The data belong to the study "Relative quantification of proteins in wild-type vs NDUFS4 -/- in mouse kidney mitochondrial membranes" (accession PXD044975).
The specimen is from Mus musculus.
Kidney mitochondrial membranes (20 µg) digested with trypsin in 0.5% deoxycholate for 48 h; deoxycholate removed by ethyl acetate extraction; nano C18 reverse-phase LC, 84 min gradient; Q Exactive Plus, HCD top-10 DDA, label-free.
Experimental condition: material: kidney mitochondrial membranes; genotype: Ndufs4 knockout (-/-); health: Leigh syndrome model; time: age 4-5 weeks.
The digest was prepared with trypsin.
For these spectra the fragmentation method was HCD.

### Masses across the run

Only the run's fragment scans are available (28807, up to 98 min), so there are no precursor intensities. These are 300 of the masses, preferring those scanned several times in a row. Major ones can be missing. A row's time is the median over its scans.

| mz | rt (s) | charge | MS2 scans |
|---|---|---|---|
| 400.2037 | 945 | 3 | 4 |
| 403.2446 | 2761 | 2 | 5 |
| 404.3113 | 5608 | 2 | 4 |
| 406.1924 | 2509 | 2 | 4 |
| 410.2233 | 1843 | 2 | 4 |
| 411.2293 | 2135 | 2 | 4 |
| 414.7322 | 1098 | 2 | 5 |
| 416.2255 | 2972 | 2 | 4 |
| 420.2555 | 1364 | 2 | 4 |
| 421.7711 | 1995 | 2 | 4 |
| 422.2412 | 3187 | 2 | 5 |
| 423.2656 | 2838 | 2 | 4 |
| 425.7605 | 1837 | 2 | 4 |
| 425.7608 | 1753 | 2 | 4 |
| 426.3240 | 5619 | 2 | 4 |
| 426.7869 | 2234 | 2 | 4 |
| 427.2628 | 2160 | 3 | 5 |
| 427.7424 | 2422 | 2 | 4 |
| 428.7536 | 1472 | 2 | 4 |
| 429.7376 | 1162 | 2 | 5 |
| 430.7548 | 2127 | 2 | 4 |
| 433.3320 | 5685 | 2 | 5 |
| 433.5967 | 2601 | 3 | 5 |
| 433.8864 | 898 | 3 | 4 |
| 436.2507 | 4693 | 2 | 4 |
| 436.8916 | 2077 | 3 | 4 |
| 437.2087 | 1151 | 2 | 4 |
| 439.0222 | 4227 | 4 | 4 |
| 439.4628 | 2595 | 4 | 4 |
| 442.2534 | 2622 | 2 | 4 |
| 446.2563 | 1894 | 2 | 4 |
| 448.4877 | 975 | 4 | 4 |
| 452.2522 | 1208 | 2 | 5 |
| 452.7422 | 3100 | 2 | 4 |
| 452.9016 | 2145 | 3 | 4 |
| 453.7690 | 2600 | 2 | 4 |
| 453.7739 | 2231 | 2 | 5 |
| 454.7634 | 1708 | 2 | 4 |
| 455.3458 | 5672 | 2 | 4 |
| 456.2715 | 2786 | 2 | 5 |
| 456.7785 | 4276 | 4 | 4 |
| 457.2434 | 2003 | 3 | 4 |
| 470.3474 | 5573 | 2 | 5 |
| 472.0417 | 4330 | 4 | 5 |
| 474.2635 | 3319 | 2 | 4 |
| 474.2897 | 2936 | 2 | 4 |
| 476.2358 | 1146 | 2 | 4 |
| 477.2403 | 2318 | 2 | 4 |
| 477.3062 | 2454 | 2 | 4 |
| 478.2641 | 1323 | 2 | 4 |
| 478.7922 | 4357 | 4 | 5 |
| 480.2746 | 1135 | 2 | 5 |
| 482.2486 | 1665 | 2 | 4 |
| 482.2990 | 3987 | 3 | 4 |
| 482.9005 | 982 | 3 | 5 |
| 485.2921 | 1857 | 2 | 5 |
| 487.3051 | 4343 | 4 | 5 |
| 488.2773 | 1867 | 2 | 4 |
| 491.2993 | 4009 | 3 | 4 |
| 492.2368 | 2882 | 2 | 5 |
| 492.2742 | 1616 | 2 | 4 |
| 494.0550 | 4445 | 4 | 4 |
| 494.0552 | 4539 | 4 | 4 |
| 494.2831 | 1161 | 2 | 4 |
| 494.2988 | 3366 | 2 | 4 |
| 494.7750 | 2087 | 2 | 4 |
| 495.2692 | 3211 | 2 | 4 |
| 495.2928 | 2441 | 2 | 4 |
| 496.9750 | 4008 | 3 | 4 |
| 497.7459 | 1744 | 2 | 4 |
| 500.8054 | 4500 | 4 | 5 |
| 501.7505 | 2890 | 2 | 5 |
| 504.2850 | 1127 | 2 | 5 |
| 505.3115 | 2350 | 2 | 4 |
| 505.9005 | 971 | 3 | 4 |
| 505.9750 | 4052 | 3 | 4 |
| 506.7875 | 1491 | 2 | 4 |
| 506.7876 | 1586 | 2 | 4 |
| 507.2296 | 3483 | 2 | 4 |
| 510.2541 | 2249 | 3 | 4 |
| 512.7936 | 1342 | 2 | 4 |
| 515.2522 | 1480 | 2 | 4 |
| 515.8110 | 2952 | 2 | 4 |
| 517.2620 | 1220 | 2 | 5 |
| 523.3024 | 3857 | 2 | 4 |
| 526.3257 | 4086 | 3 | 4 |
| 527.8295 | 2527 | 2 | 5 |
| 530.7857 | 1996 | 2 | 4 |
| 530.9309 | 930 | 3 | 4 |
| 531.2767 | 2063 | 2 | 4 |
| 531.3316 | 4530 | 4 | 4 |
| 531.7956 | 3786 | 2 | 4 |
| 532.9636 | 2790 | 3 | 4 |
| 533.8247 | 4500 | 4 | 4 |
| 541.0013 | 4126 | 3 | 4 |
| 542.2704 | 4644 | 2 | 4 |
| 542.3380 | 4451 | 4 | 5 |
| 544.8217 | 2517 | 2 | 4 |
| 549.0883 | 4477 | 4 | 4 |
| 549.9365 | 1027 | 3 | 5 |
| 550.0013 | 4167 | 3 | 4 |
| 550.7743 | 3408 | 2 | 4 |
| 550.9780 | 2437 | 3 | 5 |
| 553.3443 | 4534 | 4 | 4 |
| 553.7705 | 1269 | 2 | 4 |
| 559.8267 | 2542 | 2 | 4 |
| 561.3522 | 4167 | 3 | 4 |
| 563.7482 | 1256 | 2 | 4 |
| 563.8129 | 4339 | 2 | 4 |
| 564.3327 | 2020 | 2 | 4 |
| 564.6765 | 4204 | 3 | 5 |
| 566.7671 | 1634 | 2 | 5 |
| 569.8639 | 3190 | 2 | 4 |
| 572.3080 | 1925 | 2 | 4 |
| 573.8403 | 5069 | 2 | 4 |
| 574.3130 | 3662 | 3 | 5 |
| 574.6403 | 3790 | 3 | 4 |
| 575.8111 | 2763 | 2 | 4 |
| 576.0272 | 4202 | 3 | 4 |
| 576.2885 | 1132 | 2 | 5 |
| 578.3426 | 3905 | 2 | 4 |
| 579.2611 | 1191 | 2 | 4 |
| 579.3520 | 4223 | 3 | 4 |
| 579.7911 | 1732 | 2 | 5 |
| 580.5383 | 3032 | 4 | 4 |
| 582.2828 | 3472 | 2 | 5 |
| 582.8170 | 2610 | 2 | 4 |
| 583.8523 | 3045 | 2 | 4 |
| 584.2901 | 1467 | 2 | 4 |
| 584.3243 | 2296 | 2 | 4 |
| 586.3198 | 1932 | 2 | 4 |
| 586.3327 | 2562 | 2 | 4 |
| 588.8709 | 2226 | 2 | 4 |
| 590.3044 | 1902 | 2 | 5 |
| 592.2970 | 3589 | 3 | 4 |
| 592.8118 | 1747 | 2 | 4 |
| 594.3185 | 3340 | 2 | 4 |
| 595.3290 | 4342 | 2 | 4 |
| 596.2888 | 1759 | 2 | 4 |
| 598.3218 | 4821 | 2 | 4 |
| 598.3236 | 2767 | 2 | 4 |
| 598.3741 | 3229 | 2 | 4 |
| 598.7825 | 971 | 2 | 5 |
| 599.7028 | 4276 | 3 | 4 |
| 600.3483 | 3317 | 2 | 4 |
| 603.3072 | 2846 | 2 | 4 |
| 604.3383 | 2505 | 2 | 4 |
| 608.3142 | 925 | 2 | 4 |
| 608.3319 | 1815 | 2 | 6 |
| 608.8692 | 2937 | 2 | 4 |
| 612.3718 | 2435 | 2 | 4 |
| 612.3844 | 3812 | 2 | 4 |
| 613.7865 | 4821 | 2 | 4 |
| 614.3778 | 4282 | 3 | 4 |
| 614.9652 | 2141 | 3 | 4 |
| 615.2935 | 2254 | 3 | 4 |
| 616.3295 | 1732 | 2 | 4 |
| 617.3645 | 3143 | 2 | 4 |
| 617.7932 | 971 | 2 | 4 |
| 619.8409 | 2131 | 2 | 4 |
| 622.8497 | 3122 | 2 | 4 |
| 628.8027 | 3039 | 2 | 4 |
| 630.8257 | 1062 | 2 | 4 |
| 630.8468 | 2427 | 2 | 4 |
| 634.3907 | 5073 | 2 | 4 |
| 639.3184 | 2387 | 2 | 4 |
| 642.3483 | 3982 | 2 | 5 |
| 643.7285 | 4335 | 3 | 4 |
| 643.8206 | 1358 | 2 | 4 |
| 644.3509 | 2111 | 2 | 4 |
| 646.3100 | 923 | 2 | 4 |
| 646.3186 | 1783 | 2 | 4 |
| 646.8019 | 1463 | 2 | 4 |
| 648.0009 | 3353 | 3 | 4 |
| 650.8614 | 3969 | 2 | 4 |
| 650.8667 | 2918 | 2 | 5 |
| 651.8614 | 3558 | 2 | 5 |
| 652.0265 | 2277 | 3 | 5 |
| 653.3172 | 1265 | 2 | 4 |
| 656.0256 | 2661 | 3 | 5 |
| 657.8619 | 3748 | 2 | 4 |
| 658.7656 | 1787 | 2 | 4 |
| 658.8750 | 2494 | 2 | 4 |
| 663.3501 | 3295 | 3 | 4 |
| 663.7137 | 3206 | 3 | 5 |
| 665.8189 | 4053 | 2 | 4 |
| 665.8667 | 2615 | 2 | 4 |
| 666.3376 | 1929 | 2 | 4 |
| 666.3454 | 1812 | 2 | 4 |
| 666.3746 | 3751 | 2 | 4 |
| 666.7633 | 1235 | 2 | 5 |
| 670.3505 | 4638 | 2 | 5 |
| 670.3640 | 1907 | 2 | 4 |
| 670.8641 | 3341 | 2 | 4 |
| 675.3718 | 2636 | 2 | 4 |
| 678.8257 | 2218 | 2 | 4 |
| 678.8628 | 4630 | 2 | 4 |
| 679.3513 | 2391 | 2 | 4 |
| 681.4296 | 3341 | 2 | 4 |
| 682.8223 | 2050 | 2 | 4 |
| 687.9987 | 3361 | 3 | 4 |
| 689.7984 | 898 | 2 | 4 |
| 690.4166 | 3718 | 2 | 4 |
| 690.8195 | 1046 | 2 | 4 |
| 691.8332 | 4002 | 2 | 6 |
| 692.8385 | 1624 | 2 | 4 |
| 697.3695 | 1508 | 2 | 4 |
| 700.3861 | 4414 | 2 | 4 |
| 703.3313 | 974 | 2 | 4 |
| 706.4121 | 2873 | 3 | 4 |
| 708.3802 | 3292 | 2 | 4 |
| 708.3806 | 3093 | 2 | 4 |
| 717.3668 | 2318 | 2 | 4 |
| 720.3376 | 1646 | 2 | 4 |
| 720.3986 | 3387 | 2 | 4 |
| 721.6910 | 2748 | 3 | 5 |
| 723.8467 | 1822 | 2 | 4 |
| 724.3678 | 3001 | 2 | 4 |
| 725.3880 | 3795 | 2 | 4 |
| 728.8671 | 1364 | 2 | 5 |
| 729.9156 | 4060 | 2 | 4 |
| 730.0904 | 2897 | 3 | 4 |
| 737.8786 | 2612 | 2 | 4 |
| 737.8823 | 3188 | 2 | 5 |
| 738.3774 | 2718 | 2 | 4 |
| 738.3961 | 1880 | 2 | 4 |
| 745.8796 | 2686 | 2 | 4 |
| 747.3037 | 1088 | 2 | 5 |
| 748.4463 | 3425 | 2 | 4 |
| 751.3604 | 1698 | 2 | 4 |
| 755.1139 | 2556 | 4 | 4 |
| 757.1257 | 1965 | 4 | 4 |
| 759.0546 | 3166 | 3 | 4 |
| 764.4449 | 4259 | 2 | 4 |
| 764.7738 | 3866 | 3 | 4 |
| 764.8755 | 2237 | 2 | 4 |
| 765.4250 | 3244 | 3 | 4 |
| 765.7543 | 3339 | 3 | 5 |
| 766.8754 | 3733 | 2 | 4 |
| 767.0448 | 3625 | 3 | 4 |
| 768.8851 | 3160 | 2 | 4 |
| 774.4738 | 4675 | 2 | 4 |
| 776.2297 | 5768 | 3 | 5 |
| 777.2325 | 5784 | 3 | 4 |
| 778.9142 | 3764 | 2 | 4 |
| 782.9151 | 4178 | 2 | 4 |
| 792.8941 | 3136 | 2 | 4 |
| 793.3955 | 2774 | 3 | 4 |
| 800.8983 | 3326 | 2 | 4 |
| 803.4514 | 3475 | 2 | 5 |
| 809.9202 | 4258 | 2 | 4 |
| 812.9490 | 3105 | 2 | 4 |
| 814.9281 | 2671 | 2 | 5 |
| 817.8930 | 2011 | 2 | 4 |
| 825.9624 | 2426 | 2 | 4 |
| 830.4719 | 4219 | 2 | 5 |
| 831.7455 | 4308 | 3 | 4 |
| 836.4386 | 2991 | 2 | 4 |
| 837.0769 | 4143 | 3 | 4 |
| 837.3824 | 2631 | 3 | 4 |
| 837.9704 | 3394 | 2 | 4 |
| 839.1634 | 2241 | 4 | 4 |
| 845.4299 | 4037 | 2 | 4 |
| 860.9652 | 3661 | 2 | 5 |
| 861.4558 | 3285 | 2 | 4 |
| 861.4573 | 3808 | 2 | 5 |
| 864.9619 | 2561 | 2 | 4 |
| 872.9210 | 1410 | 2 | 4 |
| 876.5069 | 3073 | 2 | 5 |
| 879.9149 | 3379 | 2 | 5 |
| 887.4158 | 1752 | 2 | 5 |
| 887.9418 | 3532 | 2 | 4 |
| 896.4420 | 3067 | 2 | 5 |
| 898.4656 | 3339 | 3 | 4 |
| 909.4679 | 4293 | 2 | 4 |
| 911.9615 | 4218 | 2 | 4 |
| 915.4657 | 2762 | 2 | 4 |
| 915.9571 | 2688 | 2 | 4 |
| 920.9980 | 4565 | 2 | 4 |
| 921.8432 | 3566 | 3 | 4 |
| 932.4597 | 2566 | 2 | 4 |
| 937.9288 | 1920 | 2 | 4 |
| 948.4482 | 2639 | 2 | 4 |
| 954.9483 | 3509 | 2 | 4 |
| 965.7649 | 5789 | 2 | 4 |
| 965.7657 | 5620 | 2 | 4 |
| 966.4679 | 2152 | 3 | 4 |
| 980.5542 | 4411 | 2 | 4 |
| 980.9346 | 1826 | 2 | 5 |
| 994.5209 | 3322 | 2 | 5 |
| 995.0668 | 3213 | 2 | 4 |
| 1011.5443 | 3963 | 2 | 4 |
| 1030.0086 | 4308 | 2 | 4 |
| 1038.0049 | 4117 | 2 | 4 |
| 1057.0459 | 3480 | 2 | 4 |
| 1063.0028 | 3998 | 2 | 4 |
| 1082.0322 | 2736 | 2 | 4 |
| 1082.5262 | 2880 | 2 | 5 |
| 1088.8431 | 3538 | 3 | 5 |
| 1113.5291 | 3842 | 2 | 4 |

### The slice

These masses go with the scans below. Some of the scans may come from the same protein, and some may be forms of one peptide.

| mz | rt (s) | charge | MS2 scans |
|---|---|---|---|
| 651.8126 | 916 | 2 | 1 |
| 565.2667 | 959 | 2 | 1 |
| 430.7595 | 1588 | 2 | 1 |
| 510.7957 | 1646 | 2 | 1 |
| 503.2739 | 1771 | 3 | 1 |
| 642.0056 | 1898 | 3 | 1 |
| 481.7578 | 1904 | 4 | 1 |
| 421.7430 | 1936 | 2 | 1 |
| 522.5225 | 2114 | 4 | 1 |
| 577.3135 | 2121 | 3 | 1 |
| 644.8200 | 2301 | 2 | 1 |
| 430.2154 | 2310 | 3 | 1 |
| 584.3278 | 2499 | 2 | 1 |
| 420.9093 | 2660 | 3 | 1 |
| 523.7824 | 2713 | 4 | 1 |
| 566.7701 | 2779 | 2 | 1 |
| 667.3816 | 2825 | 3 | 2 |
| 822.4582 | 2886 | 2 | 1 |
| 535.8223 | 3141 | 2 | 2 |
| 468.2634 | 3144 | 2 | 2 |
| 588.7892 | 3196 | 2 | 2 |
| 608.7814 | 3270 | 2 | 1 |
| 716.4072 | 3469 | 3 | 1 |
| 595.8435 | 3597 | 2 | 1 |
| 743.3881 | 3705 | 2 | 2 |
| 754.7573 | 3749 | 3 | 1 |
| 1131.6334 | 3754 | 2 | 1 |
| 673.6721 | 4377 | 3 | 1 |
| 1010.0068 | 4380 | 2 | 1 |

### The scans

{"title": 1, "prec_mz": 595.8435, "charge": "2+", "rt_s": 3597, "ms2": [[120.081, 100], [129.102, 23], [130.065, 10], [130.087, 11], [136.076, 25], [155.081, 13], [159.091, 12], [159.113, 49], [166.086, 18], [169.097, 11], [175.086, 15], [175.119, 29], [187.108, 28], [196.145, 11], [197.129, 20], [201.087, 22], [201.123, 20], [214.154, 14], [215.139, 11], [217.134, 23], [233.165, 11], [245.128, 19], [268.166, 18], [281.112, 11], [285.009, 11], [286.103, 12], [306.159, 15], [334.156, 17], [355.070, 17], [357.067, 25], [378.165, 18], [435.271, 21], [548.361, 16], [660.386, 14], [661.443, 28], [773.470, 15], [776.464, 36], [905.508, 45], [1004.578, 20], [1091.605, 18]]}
Fragment assignments:
  120.081 imm F
  159.113 a2
  905.508 y7
  776.464 y6
  175.119 y1
  187.108 b2
  661.443 y5
  435.271 y3
  1004.578 y8
  1091.605 y9
  268.166 b3-18
  548.361 y4
  169.097 b2-18
Candidate peptides:
- VSVEDLLFIR, near certain, 99%
From: Protein FAM151A (Fam151a, Q8QZW3)

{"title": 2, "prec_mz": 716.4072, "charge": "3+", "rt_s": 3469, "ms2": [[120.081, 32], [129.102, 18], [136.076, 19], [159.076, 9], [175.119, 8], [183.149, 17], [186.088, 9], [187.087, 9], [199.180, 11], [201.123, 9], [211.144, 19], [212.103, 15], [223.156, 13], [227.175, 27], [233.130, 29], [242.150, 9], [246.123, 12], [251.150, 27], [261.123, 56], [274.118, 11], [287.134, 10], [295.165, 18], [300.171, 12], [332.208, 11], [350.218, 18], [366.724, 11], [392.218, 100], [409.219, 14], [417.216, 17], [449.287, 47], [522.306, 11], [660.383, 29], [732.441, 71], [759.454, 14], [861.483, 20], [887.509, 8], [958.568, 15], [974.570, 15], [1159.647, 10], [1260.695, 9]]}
Fragment assignments:
  732.441 y6
  449.287 b4
  120.081 imm F
  660.383 b6
  227.175 int(LL)
  251.150 b2
  861.483 y7
  211.144 int(PL)
  350.218 b3
  183.149 int(PL-28)
  212.103 int(PN)
  974.570 y8
  409.219 y3
  759.454 b7
  223.156 a2
  522.306 y4
  199.180 int(LL-28)
  366.724 y6^2
  332.208 b3-18
  1159.647 y10
  287.134 int(QTG)
  186.088 int(GQ)
  159.076 int(TG)
  242.150 int(QL)
  201.123 int(LS)
  1260.695 y11
  887.509 b8
Candidate peptides:
- HLVVPNVQTGQLEPLLSRF, near certain, 99%
From: Proline dehydrogenase 1, mitochondrial (Prodh, Q9WU79)

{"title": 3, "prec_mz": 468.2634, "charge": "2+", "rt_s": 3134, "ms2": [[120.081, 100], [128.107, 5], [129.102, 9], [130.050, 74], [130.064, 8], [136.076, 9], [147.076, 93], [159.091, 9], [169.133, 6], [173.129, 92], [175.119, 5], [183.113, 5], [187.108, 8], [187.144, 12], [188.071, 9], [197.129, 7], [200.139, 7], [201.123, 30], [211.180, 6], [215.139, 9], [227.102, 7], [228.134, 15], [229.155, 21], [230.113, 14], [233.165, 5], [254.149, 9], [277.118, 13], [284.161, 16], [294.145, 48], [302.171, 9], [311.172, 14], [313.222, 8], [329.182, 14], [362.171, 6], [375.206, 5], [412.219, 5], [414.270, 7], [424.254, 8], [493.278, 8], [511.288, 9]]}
Fragment assignments:
  120.081 imm F
  147.076 y1
  173.129 a2
  130.050 y1-17
  294.145 y2
  201.123 b2
  284.161 b3-18
  228.134 int(LGG)
  329.182 int(TLGG)
  277.118 y2-17
  187.144 int(TL-28)
  302.171 b3
  511.288 b6-18
  215.139 int(TL)
  197.129 int(TL-18)
  183.113 b2-18
  375.206 int(GGIF)
Candidate peptides:
- TVTLGGIFQ, very likely, 95%
From: D-amino-acid oxidase (Dao, P18894)

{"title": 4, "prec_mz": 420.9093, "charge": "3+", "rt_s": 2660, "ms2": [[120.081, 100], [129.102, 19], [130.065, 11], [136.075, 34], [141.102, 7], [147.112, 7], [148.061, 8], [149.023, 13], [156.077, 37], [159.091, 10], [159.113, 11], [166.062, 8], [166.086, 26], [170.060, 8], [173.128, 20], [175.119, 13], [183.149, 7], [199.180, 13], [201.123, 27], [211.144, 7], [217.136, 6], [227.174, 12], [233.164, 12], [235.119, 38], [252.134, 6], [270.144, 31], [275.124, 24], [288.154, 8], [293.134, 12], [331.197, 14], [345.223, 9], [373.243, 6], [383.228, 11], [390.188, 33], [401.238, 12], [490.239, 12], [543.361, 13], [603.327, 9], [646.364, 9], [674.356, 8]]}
Fragment assignments:
  156.077 y1
  390.188 y3
  270.144 b3-18
  201.123 b2
  275.124 y2-18
  173.128 a2
  401.238 b4
  293.134 y2
  383.228 b4-18
  288.154 b3
  373.243 a4
Candidate peptides:
- LSSLIILMPHH, near certain, 99%
From: Serpin H1 (Serpinh1, P19324)

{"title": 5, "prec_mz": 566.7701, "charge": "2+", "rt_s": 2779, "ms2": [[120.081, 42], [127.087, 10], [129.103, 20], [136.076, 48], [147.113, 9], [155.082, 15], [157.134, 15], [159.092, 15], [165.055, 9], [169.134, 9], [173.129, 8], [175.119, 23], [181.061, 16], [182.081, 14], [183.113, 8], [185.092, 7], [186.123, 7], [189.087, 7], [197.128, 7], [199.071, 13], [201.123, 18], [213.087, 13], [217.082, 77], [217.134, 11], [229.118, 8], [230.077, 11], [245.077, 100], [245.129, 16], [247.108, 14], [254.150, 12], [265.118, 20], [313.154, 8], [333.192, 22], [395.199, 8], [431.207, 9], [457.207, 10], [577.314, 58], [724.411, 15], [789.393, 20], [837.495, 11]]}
Fragment assignments:
  245.077 b2
  217.082 a2
  577.314 y4
  120.081 imm F
  333.192 y2
  789.393 y6
  129.103 y1-18
  201.123 int(EV-28)
  245.129 int(PF)
  159.092 imm W
  213.087 int(PD)
  217.134 int(PF-28)
  457.207 int(PDPF)
  147.113 y1
  169.134 int(VP-28)
  431.207 int(PFW)
  395.199 y6^2
  229.118 int(EV)
  197.128 int(VP)
  185.092 int(PD-28)
Candidate peptides:
- DEVPDPFWK, near certain, 99%
From: D-amino-acid oxidase (Dao, P18894)

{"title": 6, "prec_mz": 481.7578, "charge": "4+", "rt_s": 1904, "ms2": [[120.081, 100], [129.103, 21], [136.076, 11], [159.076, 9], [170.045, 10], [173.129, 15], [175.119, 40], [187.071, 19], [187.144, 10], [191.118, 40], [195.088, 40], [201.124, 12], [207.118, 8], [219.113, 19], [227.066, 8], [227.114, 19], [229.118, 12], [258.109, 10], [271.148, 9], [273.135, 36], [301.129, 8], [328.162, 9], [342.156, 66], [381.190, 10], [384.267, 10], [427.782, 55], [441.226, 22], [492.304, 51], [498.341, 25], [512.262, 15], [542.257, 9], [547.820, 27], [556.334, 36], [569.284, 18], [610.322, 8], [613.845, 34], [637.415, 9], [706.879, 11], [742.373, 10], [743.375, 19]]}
Fragment assignments:
  120.081 imm F
  342.156 b3
  427.782 y7^2
  492.304 y8^2
  175.119 y1
  195.088 b2
  556.334 y9^2
  613.845 y10^2
  547.820 y9-17^2
  498.341 y4
  441.226 b4
  187.071 int(GE)
  569.284 b6
  173.129 int(SI-28)
  512.262 b5
  201.124 int(SI)
  706.879 y12^2
  258.109 int(QE)
  384.267 y6^2
  159.076 int(GE-28)
  637.415 y5-17
Candidate peptides:
- GHFVAGEDQESIRPLIR, near certain, 99%
From: Proline dehydrogenase 1, mitochondrial (Prodh, Q9WU79)

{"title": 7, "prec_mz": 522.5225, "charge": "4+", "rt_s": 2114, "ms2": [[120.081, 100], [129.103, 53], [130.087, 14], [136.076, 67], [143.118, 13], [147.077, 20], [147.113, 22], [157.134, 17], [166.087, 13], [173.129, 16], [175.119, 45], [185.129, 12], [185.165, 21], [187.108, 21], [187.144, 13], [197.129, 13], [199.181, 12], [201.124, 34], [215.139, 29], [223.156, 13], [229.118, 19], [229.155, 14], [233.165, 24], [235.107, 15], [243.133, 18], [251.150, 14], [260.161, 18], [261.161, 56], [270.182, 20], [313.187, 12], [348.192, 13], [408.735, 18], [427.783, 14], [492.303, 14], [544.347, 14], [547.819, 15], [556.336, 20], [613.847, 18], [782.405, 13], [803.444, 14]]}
Against scan 6, the neutral mass is about 163.06 Da heavier. Shared peaks include that scan's y1, y7^2, y8^2, y9^2 and y10^2.
Fragment assignments:
  120.081 imm F
  136.076 imm Y
  175.119 y1
  556.336 y9^2
  613.847 y10^2
  547.819 y9-17^2
  427.783 y7^2
  492.303 y8^2
Candidate peptides:
- YGHFVAGEDQESIRPLIR, very likely, 90%
From: Proline dehydrogenase 1, mitochondrial (Prodh, Q9WU79)

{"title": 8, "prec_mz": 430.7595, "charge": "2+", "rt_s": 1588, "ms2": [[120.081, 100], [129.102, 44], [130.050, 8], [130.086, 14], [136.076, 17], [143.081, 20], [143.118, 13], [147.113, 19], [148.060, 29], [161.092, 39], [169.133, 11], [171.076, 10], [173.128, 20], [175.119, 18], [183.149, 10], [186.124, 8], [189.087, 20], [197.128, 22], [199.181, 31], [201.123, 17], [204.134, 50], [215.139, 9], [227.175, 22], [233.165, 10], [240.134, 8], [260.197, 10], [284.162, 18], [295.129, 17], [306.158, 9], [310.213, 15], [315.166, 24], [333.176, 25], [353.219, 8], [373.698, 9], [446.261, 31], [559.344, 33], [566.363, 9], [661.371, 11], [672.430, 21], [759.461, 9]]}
Fragment assignments:
  204.134 y2
  129.102 y1-18
  161.092 a2
  559.344 y5
  446.261 y4
  333.176 y3
  315.166 y3-18
  672.430 y6
  189.087 b2
  147.113 y1
  284.162 b3-18
  130.086 y1-17
  171.076 b2-18
  759.461 y7
  186.124 y2-18
Candidate peptides:
- TSLLLEGK, near certain, 99%
From: D-amino-acid oxidase (Dao, P18894)

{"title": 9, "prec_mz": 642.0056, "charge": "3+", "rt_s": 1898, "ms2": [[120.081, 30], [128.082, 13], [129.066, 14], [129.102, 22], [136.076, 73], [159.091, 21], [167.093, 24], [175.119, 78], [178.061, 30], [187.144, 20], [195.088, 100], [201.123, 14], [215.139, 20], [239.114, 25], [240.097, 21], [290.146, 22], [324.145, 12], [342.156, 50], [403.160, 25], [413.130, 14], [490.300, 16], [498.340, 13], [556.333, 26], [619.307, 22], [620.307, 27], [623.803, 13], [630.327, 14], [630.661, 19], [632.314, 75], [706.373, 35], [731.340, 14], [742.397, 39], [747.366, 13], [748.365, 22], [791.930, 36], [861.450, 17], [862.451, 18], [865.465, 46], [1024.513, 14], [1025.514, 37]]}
Same neutral mass as scan 6, at another charge and at about the same time. The peaks in common include scan 6's b2, b3, y1, y4 and y9^2.
Fragment assignments:
  195.088 b2
  175.119 y1
  342.156 b3
  865.465 y15^2
  742.397 y13^2
  791.930 y14^2
  120.081 imm F
  556.333 y9^2
  167.093 a2
  498.340 y4
  324.145 b3-18
Candidate peptides:
- GHFVAGEDQESIRPLIR, very likely, 90%
From: Proline dehydrogenase 1, mitochondrial (Prodh, Q9WU79)

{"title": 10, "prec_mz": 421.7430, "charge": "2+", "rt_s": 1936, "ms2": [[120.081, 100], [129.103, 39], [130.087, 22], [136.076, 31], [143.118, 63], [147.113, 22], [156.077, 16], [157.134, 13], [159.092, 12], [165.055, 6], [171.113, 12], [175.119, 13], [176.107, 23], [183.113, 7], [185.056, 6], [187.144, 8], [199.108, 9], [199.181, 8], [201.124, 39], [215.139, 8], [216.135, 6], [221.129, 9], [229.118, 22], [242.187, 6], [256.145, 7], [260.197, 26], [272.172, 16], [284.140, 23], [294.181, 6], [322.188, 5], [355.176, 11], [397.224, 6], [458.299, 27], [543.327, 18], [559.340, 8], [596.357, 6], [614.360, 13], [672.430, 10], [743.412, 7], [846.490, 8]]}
Fragment assignments:
  129.103 y1-18
  201.124 a2
  260.197 y2
  147.113 y1
  229.118 b2
  130.087 y1-17
  543.327 y4
  272.172 y4^2
  614.360 y5
  159.092 imm W
  355.176 int(APW)
  743.412 y6
  397.224 int(PWI)
  242.187 y2-18
Candidate peptides:
- VEAPWIK, near certain, 99%
From: D-amino-acid oxidase (Dao, P18894)

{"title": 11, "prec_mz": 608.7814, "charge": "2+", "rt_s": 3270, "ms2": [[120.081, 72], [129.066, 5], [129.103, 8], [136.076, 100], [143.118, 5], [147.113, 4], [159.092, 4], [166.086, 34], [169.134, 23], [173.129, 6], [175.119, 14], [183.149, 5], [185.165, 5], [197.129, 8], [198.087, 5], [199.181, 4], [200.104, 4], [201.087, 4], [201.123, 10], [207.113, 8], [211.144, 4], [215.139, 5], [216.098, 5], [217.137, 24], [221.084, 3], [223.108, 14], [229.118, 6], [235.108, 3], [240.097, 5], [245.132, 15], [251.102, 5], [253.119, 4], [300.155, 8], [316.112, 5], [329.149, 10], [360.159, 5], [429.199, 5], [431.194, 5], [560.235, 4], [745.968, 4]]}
Fragment assignments:
  136.076 imm Y
  120.081 imm F
  166.086 y1
  217.137 a2
  245.132 b2
  223.108 int(SY-28)
  329.149 y2
  201.123 int(ID-28)
  300.155 int(IDA)
  229.118 int(ID)
  360.159 int(MID)
  429.199 int(IDAE)
  198.087 int(QS-18)
  316.112 int(DAE)
  216.098 int(QS)
  251.102 int(SY)
  431.194 int(MIDA)
  201.087 int(AE)
Candidate peptides:
- LMIDAEQSYF, toss-up, 40%
- something unlisted, toss-up, 60%
From: Proline dehydrogenase 1, mitochondrial (Prodh, Q9WU79), if the peptide is right

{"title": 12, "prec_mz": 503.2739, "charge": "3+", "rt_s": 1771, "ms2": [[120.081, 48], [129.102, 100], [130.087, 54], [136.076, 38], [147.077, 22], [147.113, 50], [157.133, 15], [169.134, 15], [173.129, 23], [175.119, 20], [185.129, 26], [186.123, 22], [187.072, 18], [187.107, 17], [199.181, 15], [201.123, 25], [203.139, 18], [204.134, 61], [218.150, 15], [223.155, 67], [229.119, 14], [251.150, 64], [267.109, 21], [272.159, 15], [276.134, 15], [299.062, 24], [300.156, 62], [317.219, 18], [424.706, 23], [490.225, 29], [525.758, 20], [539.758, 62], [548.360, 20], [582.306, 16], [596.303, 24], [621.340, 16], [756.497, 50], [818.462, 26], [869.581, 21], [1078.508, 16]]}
Fragment assignments:
  129.102 y1-18
  539.758 b9^2
  204.134 y2
  130.087 y1-17
  147.113 y1
  490.225 b8^2
  596.303 b10^2
  424.706 b7^2
  186.123 y2-18
  267.109 b2
  317.219 y3
  187.107 y2-17
  1078.508 b9
Candidate peptides:
- HENVRPDMVLLGK, near certain, 99%
From: Ornithine aminotransferase, mitochondrial (Oat, P29758)

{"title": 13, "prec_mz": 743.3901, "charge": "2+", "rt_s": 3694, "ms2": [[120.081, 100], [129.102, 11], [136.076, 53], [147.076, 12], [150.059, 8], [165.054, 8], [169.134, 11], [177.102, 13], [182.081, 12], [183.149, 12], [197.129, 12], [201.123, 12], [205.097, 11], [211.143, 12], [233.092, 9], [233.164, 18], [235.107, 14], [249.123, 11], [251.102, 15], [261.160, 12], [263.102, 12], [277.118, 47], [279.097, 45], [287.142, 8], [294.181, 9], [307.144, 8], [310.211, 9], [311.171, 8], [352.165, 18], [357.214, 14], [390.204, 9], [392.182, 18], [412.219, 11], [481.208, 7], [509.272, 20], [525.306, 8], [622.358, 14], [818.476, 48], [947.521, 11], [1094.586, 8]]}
Fragment assignments:
  120.081 imm F
  136.076 imm Y
  818.476 y7
  277.118 int(FE)
  279.097 b2
  509.272 y4
  392.182 b3
  233.164 int(LF-28)
  251.102 a2
  622.358 y5
  197.129 int(PV)
  261.160 int(LF)
  201.123 int(LS)
  947.521 y8
  129.102 y1-18
  249.123 int(FE-28)
  169.134 int(PV-28)
  294.181 y2
  310.211 int(PVL)
  390.204 int(LFE)
  1094.586 y9
  525.306 int(PVLSQ)
Candidate peptides:
- YDLFEPVLSQFK, very likely, 90%
From: Protein FAM151A (Fam151a, Q8QZW3)

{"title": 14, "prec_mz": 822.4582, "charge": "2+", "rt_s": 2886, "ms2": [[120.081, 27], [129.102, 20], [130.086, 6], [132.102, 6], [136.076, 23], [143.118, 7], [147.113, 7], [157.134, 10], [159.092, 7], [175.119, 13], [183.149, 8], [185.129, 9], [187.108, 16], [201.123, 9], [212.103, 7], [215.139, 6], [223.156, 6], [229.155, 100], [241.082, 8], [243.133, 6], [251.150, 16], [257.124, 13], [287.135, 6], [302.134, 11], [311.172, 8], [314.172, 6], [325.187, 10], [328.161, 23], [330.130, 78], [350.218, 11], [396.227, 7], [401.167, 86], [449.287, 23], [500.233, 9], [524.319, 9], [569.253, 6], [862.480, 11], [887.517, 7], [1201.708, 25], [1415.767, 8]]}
Against scan 2, this peptide measures about 503.30 Da lighter. Shared peaks include scan 2's b2, b3, b4 and b8.
Fragment assignments:
  229.155 y2
  449.287 b4
  251.150 b2
  350.218 b3
  1415.767 b13
  311.172 int(VPN)
  887.517 b8
  223.156 a2
  132.102 y1
  287.135 int(QTG)
Candidate peptides:
- HLVVPNVQTGQLEPL, likely, 80%
- something unlisted, long shot, 20%
From: Proline dehydrogenase 1, mitochondrial (Prodh, Q9WU79), if the peptide is right

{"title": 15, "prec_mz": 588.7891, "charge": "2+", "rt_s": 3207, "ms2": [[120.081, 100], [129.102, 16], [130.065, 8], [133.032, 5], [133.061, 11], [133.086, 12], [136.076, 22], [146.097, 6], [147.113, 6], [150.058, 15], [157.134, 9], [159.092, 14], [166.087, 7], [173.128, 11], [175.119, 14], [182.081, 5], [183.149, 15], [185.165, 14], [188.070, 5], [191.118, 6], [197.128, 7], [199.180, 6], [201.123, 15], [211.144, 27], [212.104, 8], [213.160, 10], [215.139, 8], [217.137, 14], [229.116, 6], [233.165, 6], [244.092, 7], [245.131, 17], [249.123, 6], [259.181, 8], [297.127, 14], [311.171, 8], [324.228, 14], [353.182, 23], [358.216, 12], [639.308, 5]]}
Fragment assignments:
  120.081 imm F
  150.058 y1
  297.127 y2
  157.134 a2
  311.171 int(PNV)
  639.308 b6
Candidate peptides:
- ALQDPNVAAFM, likely, 70%
- something unlisted, long shot, 30%
From: Ornithine aminotransferase, mitochondrial (Oat, P29758), if the peptide is right

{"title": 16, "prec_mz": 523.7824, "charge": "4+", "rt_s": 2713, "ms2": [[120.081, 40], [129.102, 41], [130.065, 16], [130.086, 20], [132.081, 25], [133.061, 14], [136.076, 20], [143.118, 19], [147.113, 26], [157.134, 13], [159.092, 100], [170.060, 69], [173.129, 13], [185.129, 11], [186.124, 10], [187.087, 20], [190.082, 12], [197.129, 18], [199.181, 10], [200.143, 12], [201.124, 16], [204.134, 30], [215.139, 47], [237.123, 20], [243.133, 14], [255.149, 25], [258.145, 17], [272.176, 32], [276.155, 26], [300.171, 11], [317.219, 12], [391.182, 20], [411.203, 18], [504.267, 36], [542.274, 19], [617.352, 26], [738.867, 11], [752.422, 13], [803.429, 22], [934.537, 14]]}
Against scan 12, the neutral mass is about 584.30 Da heavier. Shared peaks include scan 12's y1, y2 and y3.
Fragment assignments:
  159.092 imm W
  129.102 y1-18
  272.176 a2
  204.134 y2
  147.113 y1
  130.086 y1-17
  317.219 y3
  300.171 b2
  186.124 y2-18
Candidate peptides:
- WLAVDHENVRPDMVLLGK, toss-up, 60%
- something unlisted, toss-up, 40%
From: Ornithine aminotransferase, mitochondrial (Oat, P29758), if the peptide is right
Likely interfering peptide: ELWIIDEK (2+, m/z 523.28): b2 243.133, y2 276.155, y3 391.182, y4 504.267, y5 617.352, y6 803.429

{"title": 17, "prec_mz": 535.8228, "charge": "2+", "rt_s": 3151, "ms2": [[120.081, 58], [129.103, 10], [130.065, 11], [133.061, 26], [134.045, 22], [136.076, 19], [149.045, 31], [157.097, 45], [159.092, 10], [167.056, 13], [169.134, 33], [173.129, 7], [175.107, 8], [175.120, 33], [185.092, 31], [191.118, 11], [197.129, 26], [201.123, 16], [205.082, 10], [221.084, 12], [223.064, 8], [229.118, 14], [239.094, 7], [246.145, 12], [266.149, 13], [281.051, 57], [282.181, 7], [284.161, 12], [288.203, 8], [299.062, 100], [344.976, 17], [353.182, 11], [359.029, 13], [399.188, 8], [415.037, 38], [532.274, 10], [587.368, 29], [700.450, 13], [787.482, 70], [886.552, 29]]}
Fragment assignments:
  787.482 y6
  157.097 a2
  175.120 y1
  185.092 b2
  587.368 y4
  886.552 y7
  266.149 b3-18
  700.450 y5
  284.161 b3
  353.182 b4-18
  159.092 imm W
  288.203 y2
Candidate peptides:
- SPVSIWLLR, near certain, 99%
From: UDP-glucuronosyltransferase 1A7 (Ugt1a7, Q6ZQM8) (or a close relative)

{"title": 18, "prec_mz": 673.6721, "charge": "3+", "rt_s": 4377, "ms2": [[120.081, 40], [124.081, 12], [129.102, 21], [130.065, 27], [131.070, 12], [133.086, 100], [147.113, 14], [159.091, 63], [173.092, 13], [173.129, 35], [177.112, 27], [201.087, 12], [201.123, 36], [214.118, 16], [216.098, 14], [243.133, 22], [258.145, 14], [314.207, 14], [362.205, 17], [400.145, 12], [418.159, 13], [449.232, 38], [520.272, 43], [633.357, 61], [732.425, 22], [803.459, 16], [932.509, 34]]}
Fragment assignments:
  159.091 imm W
  633.357 y6
  520.272 y5
  449.232 y4
  932.509 y9
  243.133 int(LE)
  732.425 y7
  129.102 y1-18
  362.205 y3
  803.459 y8
  258.145 y2-17
  147.113 y1
  216.098 int(NT)
  418.159 b4
  173.092 y3-17^2
  400.145 b4-18
  201.087 int(EA)
Candidate peptides:
- SDNTLQEWLEAVLASSQK, near certain, 99%
From: Protein FAM151A (Fam151a, Q8QZW3)

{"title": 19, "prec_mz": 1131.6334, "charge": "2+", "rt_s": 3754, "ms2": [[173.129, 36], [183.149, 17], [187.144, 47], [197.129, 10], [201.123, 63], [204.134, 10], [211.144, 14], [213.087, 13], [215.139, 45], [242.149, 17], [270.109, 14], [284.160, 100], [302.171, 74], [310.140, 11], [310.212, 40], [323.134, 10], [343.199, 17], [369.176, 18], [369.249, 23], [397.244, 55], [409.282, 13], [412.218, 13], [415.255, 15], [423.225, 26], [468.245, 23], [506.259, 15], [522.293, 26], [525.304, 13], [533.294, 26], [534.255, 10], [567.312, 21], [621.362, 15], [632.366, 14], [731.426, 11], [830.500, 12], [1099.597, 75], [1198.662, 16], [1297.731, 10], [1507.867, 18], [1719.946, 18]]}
Fragment assignments:
  284.160 b3-18
  1099.597 y11
  302.171 b3
  201.123 b2
  397.244 b4-18
  187.144 int(LT-28)
  215.139 int(LT)
  310.212 int(PIV)
  173.129 a2
  423.225 int(PDPI)
  533.294 y5
  522.293 int(PDPIV)
  468.245 int(PGDVV)
  567.312 int(PGDVVV)
  1719.946 y17
  369.176 int(VPGD)
  1507.867 y15
  242.149 int(IQ)
  183.149 int(PI-28)
  343.199 int(TIQ)
  1198.662 y12
  415.255 b4
  621.362 int(PDPIVV)
  632.366 y6
  270.109 int(PGD)
  211.144 int(PI)
  409.282 int(PIVV)
  525.304 b5-18
  213.087 int(PD)
  830.500 y8
  310.140 int(PDP)
  731.426 y7
  1297.731 y13
  204.134 y2
  197.129 int(VP)
Candidate peptides:
- SLTIQPDPIVVPGDVVVSLEGK, near certain, 99%
From: Ganglioside GM2 activator (Gm2a, Q60648)

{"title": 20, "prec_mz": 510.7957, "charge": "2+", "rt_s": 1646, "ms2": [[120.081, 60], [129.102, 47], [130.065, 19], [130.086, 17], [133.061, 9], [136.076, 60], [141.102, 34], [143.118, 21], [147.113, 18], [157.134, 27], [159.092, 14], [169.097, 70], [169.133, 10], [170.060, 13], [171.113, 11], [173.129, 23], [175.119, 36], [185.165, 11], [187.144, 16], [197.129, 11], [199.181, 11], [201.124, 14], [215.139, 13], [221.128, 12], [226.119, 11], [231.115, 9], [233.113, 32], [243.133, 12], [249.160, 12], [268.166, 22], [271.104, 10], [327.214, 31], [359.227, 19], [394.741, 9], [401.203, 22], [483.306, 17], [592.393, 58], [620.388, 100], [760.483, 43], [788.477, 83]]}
Fragment assignments:
  620.388 b6
  788.477 b8
  592.393 a6
  760.483 a8
  233.113 y2
  327.214 b3
  268.166 int(VPA)
  401.203 y4
  143.118 a2
  359.227 b7^2
  171.113 b2
  394.741 b8^2
Candidate peptides:
- AVRPPVPAVD, near certain, 98%
From: Proline dehydrogenase 1, mitochondrial (Prodh, Q9WU79)

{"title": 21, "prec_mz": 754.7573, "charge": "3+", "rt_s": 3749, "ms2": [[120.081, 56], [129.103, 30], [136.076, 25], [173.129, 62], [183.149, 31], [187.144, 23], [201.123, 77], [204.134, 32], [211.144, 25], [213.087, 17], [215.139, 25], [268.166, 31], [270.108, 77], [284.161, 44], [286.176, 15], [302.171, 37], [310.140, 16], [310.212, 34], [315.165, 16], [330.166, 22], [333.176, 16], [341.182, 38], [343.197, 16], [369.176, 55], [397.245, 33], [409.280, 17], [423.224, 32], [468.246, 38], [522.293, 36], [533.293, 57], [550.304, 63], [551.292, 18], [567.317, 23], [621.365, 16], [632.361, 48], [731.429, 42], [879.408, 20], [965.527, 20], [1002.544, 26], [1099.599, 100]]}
The same neutral mass as scan 19, in a different charge state and at about the same time. The peaks in common include scan 19's b2, b3, y2, y5, y6, y7 and y11.
Fragment assignments:
  1099.599 y11
  270.108 int(PGD)
  201.123 b2
  550.304 y11^2
  173.129 a2
  533.293 y5
  369.176 int(VPGD)
  632.361 y6
  284.161 b3-18
  731.429 y7
  468.246 int(PGDVV)
  302.171 b3
  522.293 int(PDPIV)
  310.212 int(PIV)
  397.245 b4-18
  423.224 int(PDPI)
  204.134 y2
  183.149 int(PI-28)
  268.166 int(VVS-18)
  129.103 y1-18
  1002.544 y10
  211.144 int(PI)
  215.139 int(LT)
  187.144 int(LT-28)
  567.317 int(PGDVVV)
  330.166 int(SLE)
  965.527 b9
  409.280 int(PIVV)
  213.087 int(PD)
  343.197 int(TIQ)
  621.365 int(PDPIVV)
  315.165 y3-18
  310.140 int(PDP)
  333.176 y3
  286.176 int(VVS)
Candidate peptides:
- SLTIQPDPIVVPGDVVVSLEGK, very likely, 90%
From: Ganglioside GM2 activator (Gm2a, Q60648)

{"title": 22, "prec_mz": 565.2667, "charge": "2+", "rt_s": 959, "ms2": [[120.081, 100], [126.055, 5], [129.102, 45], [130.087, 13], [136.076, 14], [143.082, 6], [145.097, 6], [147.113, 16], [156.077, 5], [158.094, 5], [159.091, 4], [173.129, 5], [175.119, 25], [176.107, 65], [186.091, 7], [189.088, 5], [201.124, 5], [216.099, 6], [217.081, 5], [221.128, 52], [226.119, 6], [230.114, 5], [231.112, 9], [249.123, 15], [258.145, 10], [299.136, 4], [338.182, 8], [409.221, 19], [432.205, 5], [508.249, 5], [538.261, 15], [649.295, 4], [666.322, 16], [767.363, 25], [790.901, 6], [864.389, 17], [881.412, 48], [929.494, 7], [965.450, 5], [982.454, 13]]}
Fragment assignments:
  120.081 imm F
  221.128 a2
  881.412 y7
  767.363 y6
  175.119 y1
  409.221 y3
  864.389 y7-17
  666.322 y5
  538.261 y4
  249.123 b2
  136.076 imm Y
  982.454 y8
  231.112 b2-18
  338.182 y2
  216.099 int(TN)
  432.205 y7-18^2
  158.094 y1-17
  230.114 int(TQ)
  649.295 y5-17
Candidate peptides:
- FTNTQEAYR, near certain, 99%
From: Proline dehydrogenase 1, mitochondrial (Prodh, Q9WU79)

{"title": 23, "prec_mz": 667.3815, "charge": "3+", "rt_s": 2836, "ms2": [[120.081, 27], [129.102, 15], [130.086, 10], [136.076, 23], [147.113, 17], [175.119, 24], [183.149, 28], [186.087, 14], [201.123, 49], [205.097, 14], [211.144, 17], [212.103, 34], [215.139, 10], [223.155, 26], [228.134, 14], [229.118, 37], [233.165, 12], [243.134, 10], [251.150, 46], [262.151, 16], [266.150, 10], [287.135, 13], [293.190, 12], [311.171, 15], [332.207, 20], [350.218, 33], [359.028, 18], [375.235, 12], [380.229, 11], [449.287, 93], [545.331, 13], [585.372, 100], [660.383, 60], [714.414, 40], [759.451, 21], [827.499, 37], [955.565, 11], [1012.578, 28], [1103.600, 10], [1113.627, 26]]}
Relative to scan 2, the neutral mass is about 147.08 Da lighter. Recurring here: that scan's b2, b3, b4, b6 and b7. Shifted by that mass, divided by the ion's charge: scan 2's y4 to 375.235 (y3 here), y6 to 585.372 (y5 here), y6^2 to 293.190 (y5^2 here), y7 to 714.414 (y6 here), y8 to 827.499 (y7 here).
Fragment assignments:
  585.372 y5
  449.287 b4
  660.383 b6
  201.123 int(LS)
  251.150 b2
  714.414 y6
  827.499 y7
  212.103 int(PN)
  350.218 b3
  183.149 int(PL-28)
  1012.578 y9
  1113.627 y10
  223.155 a2
  175.119 y1
  759.451 b7
  332.207 b3-18
  211.144 int(PL)
  262.151 y2
  311.171 int(VPN)
  186.087 int(GQ)
  228.134 int(VQ)
  287.135 int(QTG)
  375.235 y3
  293.190 y5^2
  955.565 y8
  380.229 b7^2
  215.139 int(LE-28)
  243.134 int(LE)
Candidate peptides:
- HLVVPNVQTGQLEPLLSR, near certain, 99%
From: Proline dehydrogenase 1, mitochondrial (Prodh, Q9WU79)

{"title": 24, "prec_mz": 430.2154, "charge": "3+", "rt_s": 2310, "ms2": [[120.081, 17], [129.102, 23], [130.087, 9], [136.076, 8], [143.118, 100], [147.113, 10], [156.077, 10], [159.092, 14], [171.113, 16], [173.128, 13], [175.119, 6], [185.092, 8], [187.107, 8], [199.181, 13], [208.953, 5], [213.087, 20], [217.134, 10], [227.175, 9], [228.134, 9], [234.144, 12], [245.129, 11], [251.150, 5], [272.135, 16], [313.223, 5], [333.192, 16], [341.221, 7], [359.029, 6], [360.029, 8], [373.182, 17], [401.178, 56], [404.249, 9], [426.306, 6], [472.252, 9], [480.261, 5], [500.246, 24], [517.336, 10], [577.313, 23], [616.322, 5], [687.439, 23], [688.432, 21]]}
Relative to scan 5, this peptide measures about 156.10 Da heavier. Shared peaks include scan 5's y1, y2 and y4. Moved by the same mass: scan 5's b2 to 401.178 (b3 here).
Fragment assignments:
  401.178 b3
  500.246 b4
  577.313 y4
  129.102 y1-18
  373.182 a3
  120.081 imm F
  333.192 y2
  272.135 b2
  159.092 imm W
  147.113 y1
  472.252 a4
  130.087 y1-17
  480.261 y3
Candidate peptides:
- RDEVPDPFWK, near certain, 99%
From: D-amino-acid oxidase (Dao, P18894)

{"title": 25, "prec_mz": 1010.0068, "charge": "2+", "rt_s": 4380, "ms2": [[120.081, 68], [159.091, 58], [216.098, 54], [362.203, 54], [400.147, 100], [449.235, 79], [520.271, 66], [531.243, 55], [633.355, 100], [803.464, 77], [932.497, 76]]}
Same neutral mass as scan 18, in a different charge state and at about the same time. Recurring here: that scan's y3, y4, y5, y6, y8 and y9.
Fragment assignments:
  400.147 b4-18
  633.355 y6
  449.235 y4
  803.464 y8
  932.497 y9
  520.271 y5
  159.091 imm W
  531.243 b5
  362.203 y3
  216.098 int(NT)
Candidate peptides:
- SDNTLQEWLEAVLASSQK, very likely, 90%
From: Protein FAM151A (Fam151a, Q8QZW3)

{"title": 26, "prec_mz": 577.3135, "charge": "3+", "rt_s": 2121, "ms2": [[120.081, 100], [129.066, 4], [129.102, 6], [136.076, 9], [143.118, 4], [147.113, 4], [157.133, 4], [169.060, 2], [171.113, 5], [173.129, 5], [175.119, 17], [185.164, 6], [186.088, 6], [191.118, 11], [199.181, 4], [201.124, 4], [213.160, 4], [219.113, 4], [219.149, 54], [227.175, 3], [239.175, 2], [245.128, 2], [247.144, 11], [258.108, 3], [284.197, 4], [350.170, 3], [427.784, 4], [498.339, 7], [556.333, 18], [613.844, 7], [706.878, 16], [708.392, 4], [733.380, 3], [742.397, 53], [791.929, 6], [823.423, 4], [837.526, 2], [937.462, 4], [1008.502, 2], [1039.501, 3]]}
Relative to scan 9, this peptide measures about 194.08 Da lighter. Shared peaks include that scan's y1, y4, y9^2, y13^2 and y14^2.
Fragment assignments:
  120.081 imm F
  219.149 a2
  742.397 y13^2
  556.333 y9^2
  175.119 y1
  706.878 y12^2
  247.144 b2
  498.339 y4
  613.844 y10^2
  791.929 y14^2
  171.113 int(VA)
  173.129 int(SI-28)
  199.181 int(LI-28)
  427.784 y7^2
  201.124 int(SI)
  129.066 int(AG)
  143.118 int(VA-28)
  258.108 int(QE)
  227.175 int(LI)
  837.526 y7-17
Candidate peptides:
- FVAGEDQESIRPLIR, near certain, 99%
From: Proline dehydrogenase 1, mitochondrial (Prodh, Q9WU79)

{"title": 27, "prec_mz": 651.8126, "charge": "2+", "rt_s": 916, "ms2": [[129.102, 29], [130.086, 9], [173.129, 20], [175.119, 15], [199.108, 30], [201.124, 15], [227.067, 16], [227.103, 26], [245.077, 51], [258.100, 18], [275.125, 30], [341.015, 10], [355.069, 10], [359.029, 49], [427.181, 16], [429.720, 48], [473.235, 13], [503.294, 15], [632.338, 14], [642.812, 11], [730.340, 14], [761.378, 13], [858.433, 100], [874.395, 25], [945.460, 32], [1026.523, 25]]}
Fragment assignments:
  858.433 y7
  245.077 b2
  429.720 y7^2
  945.460 y8
  199.108 int(PE-28)
  129.102 y1-18
  227.103 int(PE)
  173.129 int(LS-28)
  227.067 b2-18
  427.181 b4-18
  201.124 int(LS)
  503.294 y4
  632.338 y5
  473.235 y8^2
  761.378 y6
  642.812 precursor-18^2
  130.086 y1-17
Candidate peptides:
- EDLSPEEAERK, near certain, 99%
From: Proline dehydrogenase 1, mitochondrial (Prodh, Q9WU79)

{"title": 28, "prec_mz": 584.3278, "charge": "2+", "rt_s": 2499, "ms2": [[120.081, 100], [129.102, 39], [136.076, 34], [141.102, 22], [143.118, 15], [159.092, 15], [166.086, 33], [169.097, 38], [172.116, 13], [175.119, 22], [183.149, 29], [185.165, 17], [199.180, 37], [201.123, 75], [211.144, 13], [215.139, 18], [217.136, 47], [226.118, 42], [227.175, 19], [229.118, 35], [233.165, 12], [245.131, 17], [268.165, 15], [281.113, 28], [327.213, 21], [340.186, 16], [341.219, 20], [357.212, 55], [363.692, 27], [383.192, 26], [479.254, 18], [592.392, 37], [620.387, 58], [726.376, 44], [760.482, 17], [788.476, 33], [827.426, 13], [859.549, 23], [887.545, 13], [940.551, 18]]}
Relative to scan 20, the neutral mass is about 147.06 Da heavier. The peaks in common include that scan's b3, b6 and b8.
Fragment assignments:
  120.081 imm F
  620.387 b6
  726.376 y7-18
  592.392 a6
  166.086 y1
  788.476 b8
  281.113 y2
  383.192 int(PAVD)
  859.549 a9
  327.213 b3
  760.482 a8
  143.118 a2
  268.165 int(VPA)
  887.545 b9
Candidate peptides:
- AVRPPVPAVDF, near certain, 99%
From: Proline dehydrogenase 1, mitochondrial (Prodh, Q9WU79)

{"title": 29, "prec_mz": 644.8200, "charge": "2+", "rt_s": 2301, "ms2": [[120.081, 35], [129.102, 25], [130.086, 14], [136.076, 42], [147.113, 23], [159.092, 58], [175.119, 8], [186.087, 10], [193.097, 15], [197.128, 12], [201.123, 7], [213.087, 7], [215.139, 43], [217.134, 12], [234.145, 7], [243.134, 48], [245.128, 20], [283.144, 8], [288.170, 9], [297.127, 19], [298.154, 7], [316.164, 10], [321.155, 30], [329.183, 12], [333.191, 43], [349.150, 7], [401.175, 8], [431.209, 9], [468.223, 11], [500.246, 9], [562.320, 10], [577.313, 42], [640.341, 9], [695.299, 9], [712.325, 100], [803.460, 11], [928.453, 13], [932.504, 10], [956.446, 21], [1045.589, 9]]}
Same neutral mass as scan 24, at another charge and at about the same time. Shared peaks include that scan's b3, b4, y1, y2 and y4.
Fragment assignments:
  712.325 b6
  159.092 imm W
  333.191 y2
  577.313 y4
  120.081 imm F
  129.102 y1-18
  147.113 y1
  956.446 b8
  245.128 int(PF)
  130.086 y1-17
  928.453 a8
  197.128 int(VP)
  217.134 int(PF-28)
  316.164 y2-17
  500.246 b4
  431.209 int(PFW)
  695.299 b6-17
  401.175 b3
  213.087 int(PD)
Candidate peptides:
- RDEVPDPFWK, near certain, 99%
From: D-amino-acid oxidase (Dao, P18894)

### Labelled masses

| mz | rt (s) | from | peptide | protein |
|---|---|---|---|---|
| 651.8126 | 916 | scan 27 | EDLSPEEAERK | Prodh |
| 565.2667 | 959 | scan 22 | FTNTQEAYR | Prodh |
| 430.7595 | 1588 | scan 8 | TSLLLEGK | Dao |
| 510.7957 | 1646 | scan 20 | AVRPPVPAVD | Prodh |
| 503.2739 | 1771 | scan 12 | HENVRPDMVLLGK | Oat |
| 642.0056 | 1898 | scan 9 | GHFVAGEDQESIRPLIR | Prodh |
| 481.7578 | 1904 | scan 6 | GHFVAGEDQESIRPLIR | Prodh |
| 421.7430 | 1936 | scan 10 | VEAPWIK | Dao |
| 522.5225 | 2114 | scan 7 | YGHFVAGEDQESIRPLIR | Prodh |
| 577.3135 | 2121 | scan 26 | FVAGEDQESIRPLIR | Prodh |
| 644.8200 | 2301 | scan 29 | RDEVPDPFWK | Dao |
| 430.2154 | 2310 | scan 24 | RDEVPDPFWK | Dao |
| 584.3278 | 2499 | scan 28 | AVRPPVPAVDF | Prodh |
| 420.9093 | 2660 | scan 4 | LSSLIILMPHH | Serpinh1 |
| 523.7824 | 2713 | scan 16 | WLAVDHENVRPDMVLLGK (uncertain) | Oat, if the peptide is right |
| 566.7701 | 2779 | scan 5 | DEVPDPFWK | Dao |
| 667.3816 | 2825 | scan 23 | HLVVPNVQTGQLEPLLSR | Prodh |
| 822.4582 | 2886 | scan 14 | HLVVPNVQTGQLEPL (uncertain) | Prodh, if the peptide is right |
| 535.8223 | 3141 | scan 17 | SPVSIWLLR | Ugt1a7 (or a close relative) |
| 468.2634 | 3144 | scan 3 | TVTLGGIFQ | Dao |
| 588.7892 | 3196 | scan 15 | ALQDPNVAAFM (uncertain) | Oat, if the peptide is right |
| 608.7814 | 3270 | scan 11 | LMIDAEQSYF (only a guess) | Prodh, if the peptide is right |
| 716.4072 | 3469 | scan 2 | HLVVPNVQTGQLEPLLSRF | Prodh |
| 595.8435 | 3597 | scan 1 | VSVEDLLFIR | Fam151a |
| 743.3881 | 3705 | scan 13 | YDLFEPVLSQFK | Fam151a |
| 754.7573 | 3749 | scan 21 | SLTIQPDPIVVPGDVVVSLEGK | Gm2a |
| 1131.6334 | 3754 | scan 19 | SLTIQPDPIVVPGDVVVSLEGK | Gm2a |
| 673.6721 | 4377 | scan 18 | SDNTLQEWLEAVLASSQK | Fam151a |
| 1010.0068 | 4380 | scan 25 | SDNTLQEWLEAVLASSQK | Fam151a |

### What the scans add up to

- Scans 1, 13, 18 and 25: 3 peptides of Protein FAM151A (Fam151a, Q8QZW3). These scans cover residues 125-142, 284-293 and 303-314 of its 608 residues.
- Scans 2, 6, 7, 9, 20, 22, 23, 26, 27 and 28: 9 peptides of Proline dehydrogenase 1, mitochondrial (Prodh, Q9WU79). These scans cover residues 44-62, 113-130, 147-157 and 329-347 of its 599 residues. Scans 11 and 14 may belong here too.
- Scans 3, 5, 8, 10, 24 and 29: 5 peptides of D-amino-acid oxidase (Dao, P18894). These scans cover residues 98-107, 134-141, 203-209 and 233-241 of its 345 residues.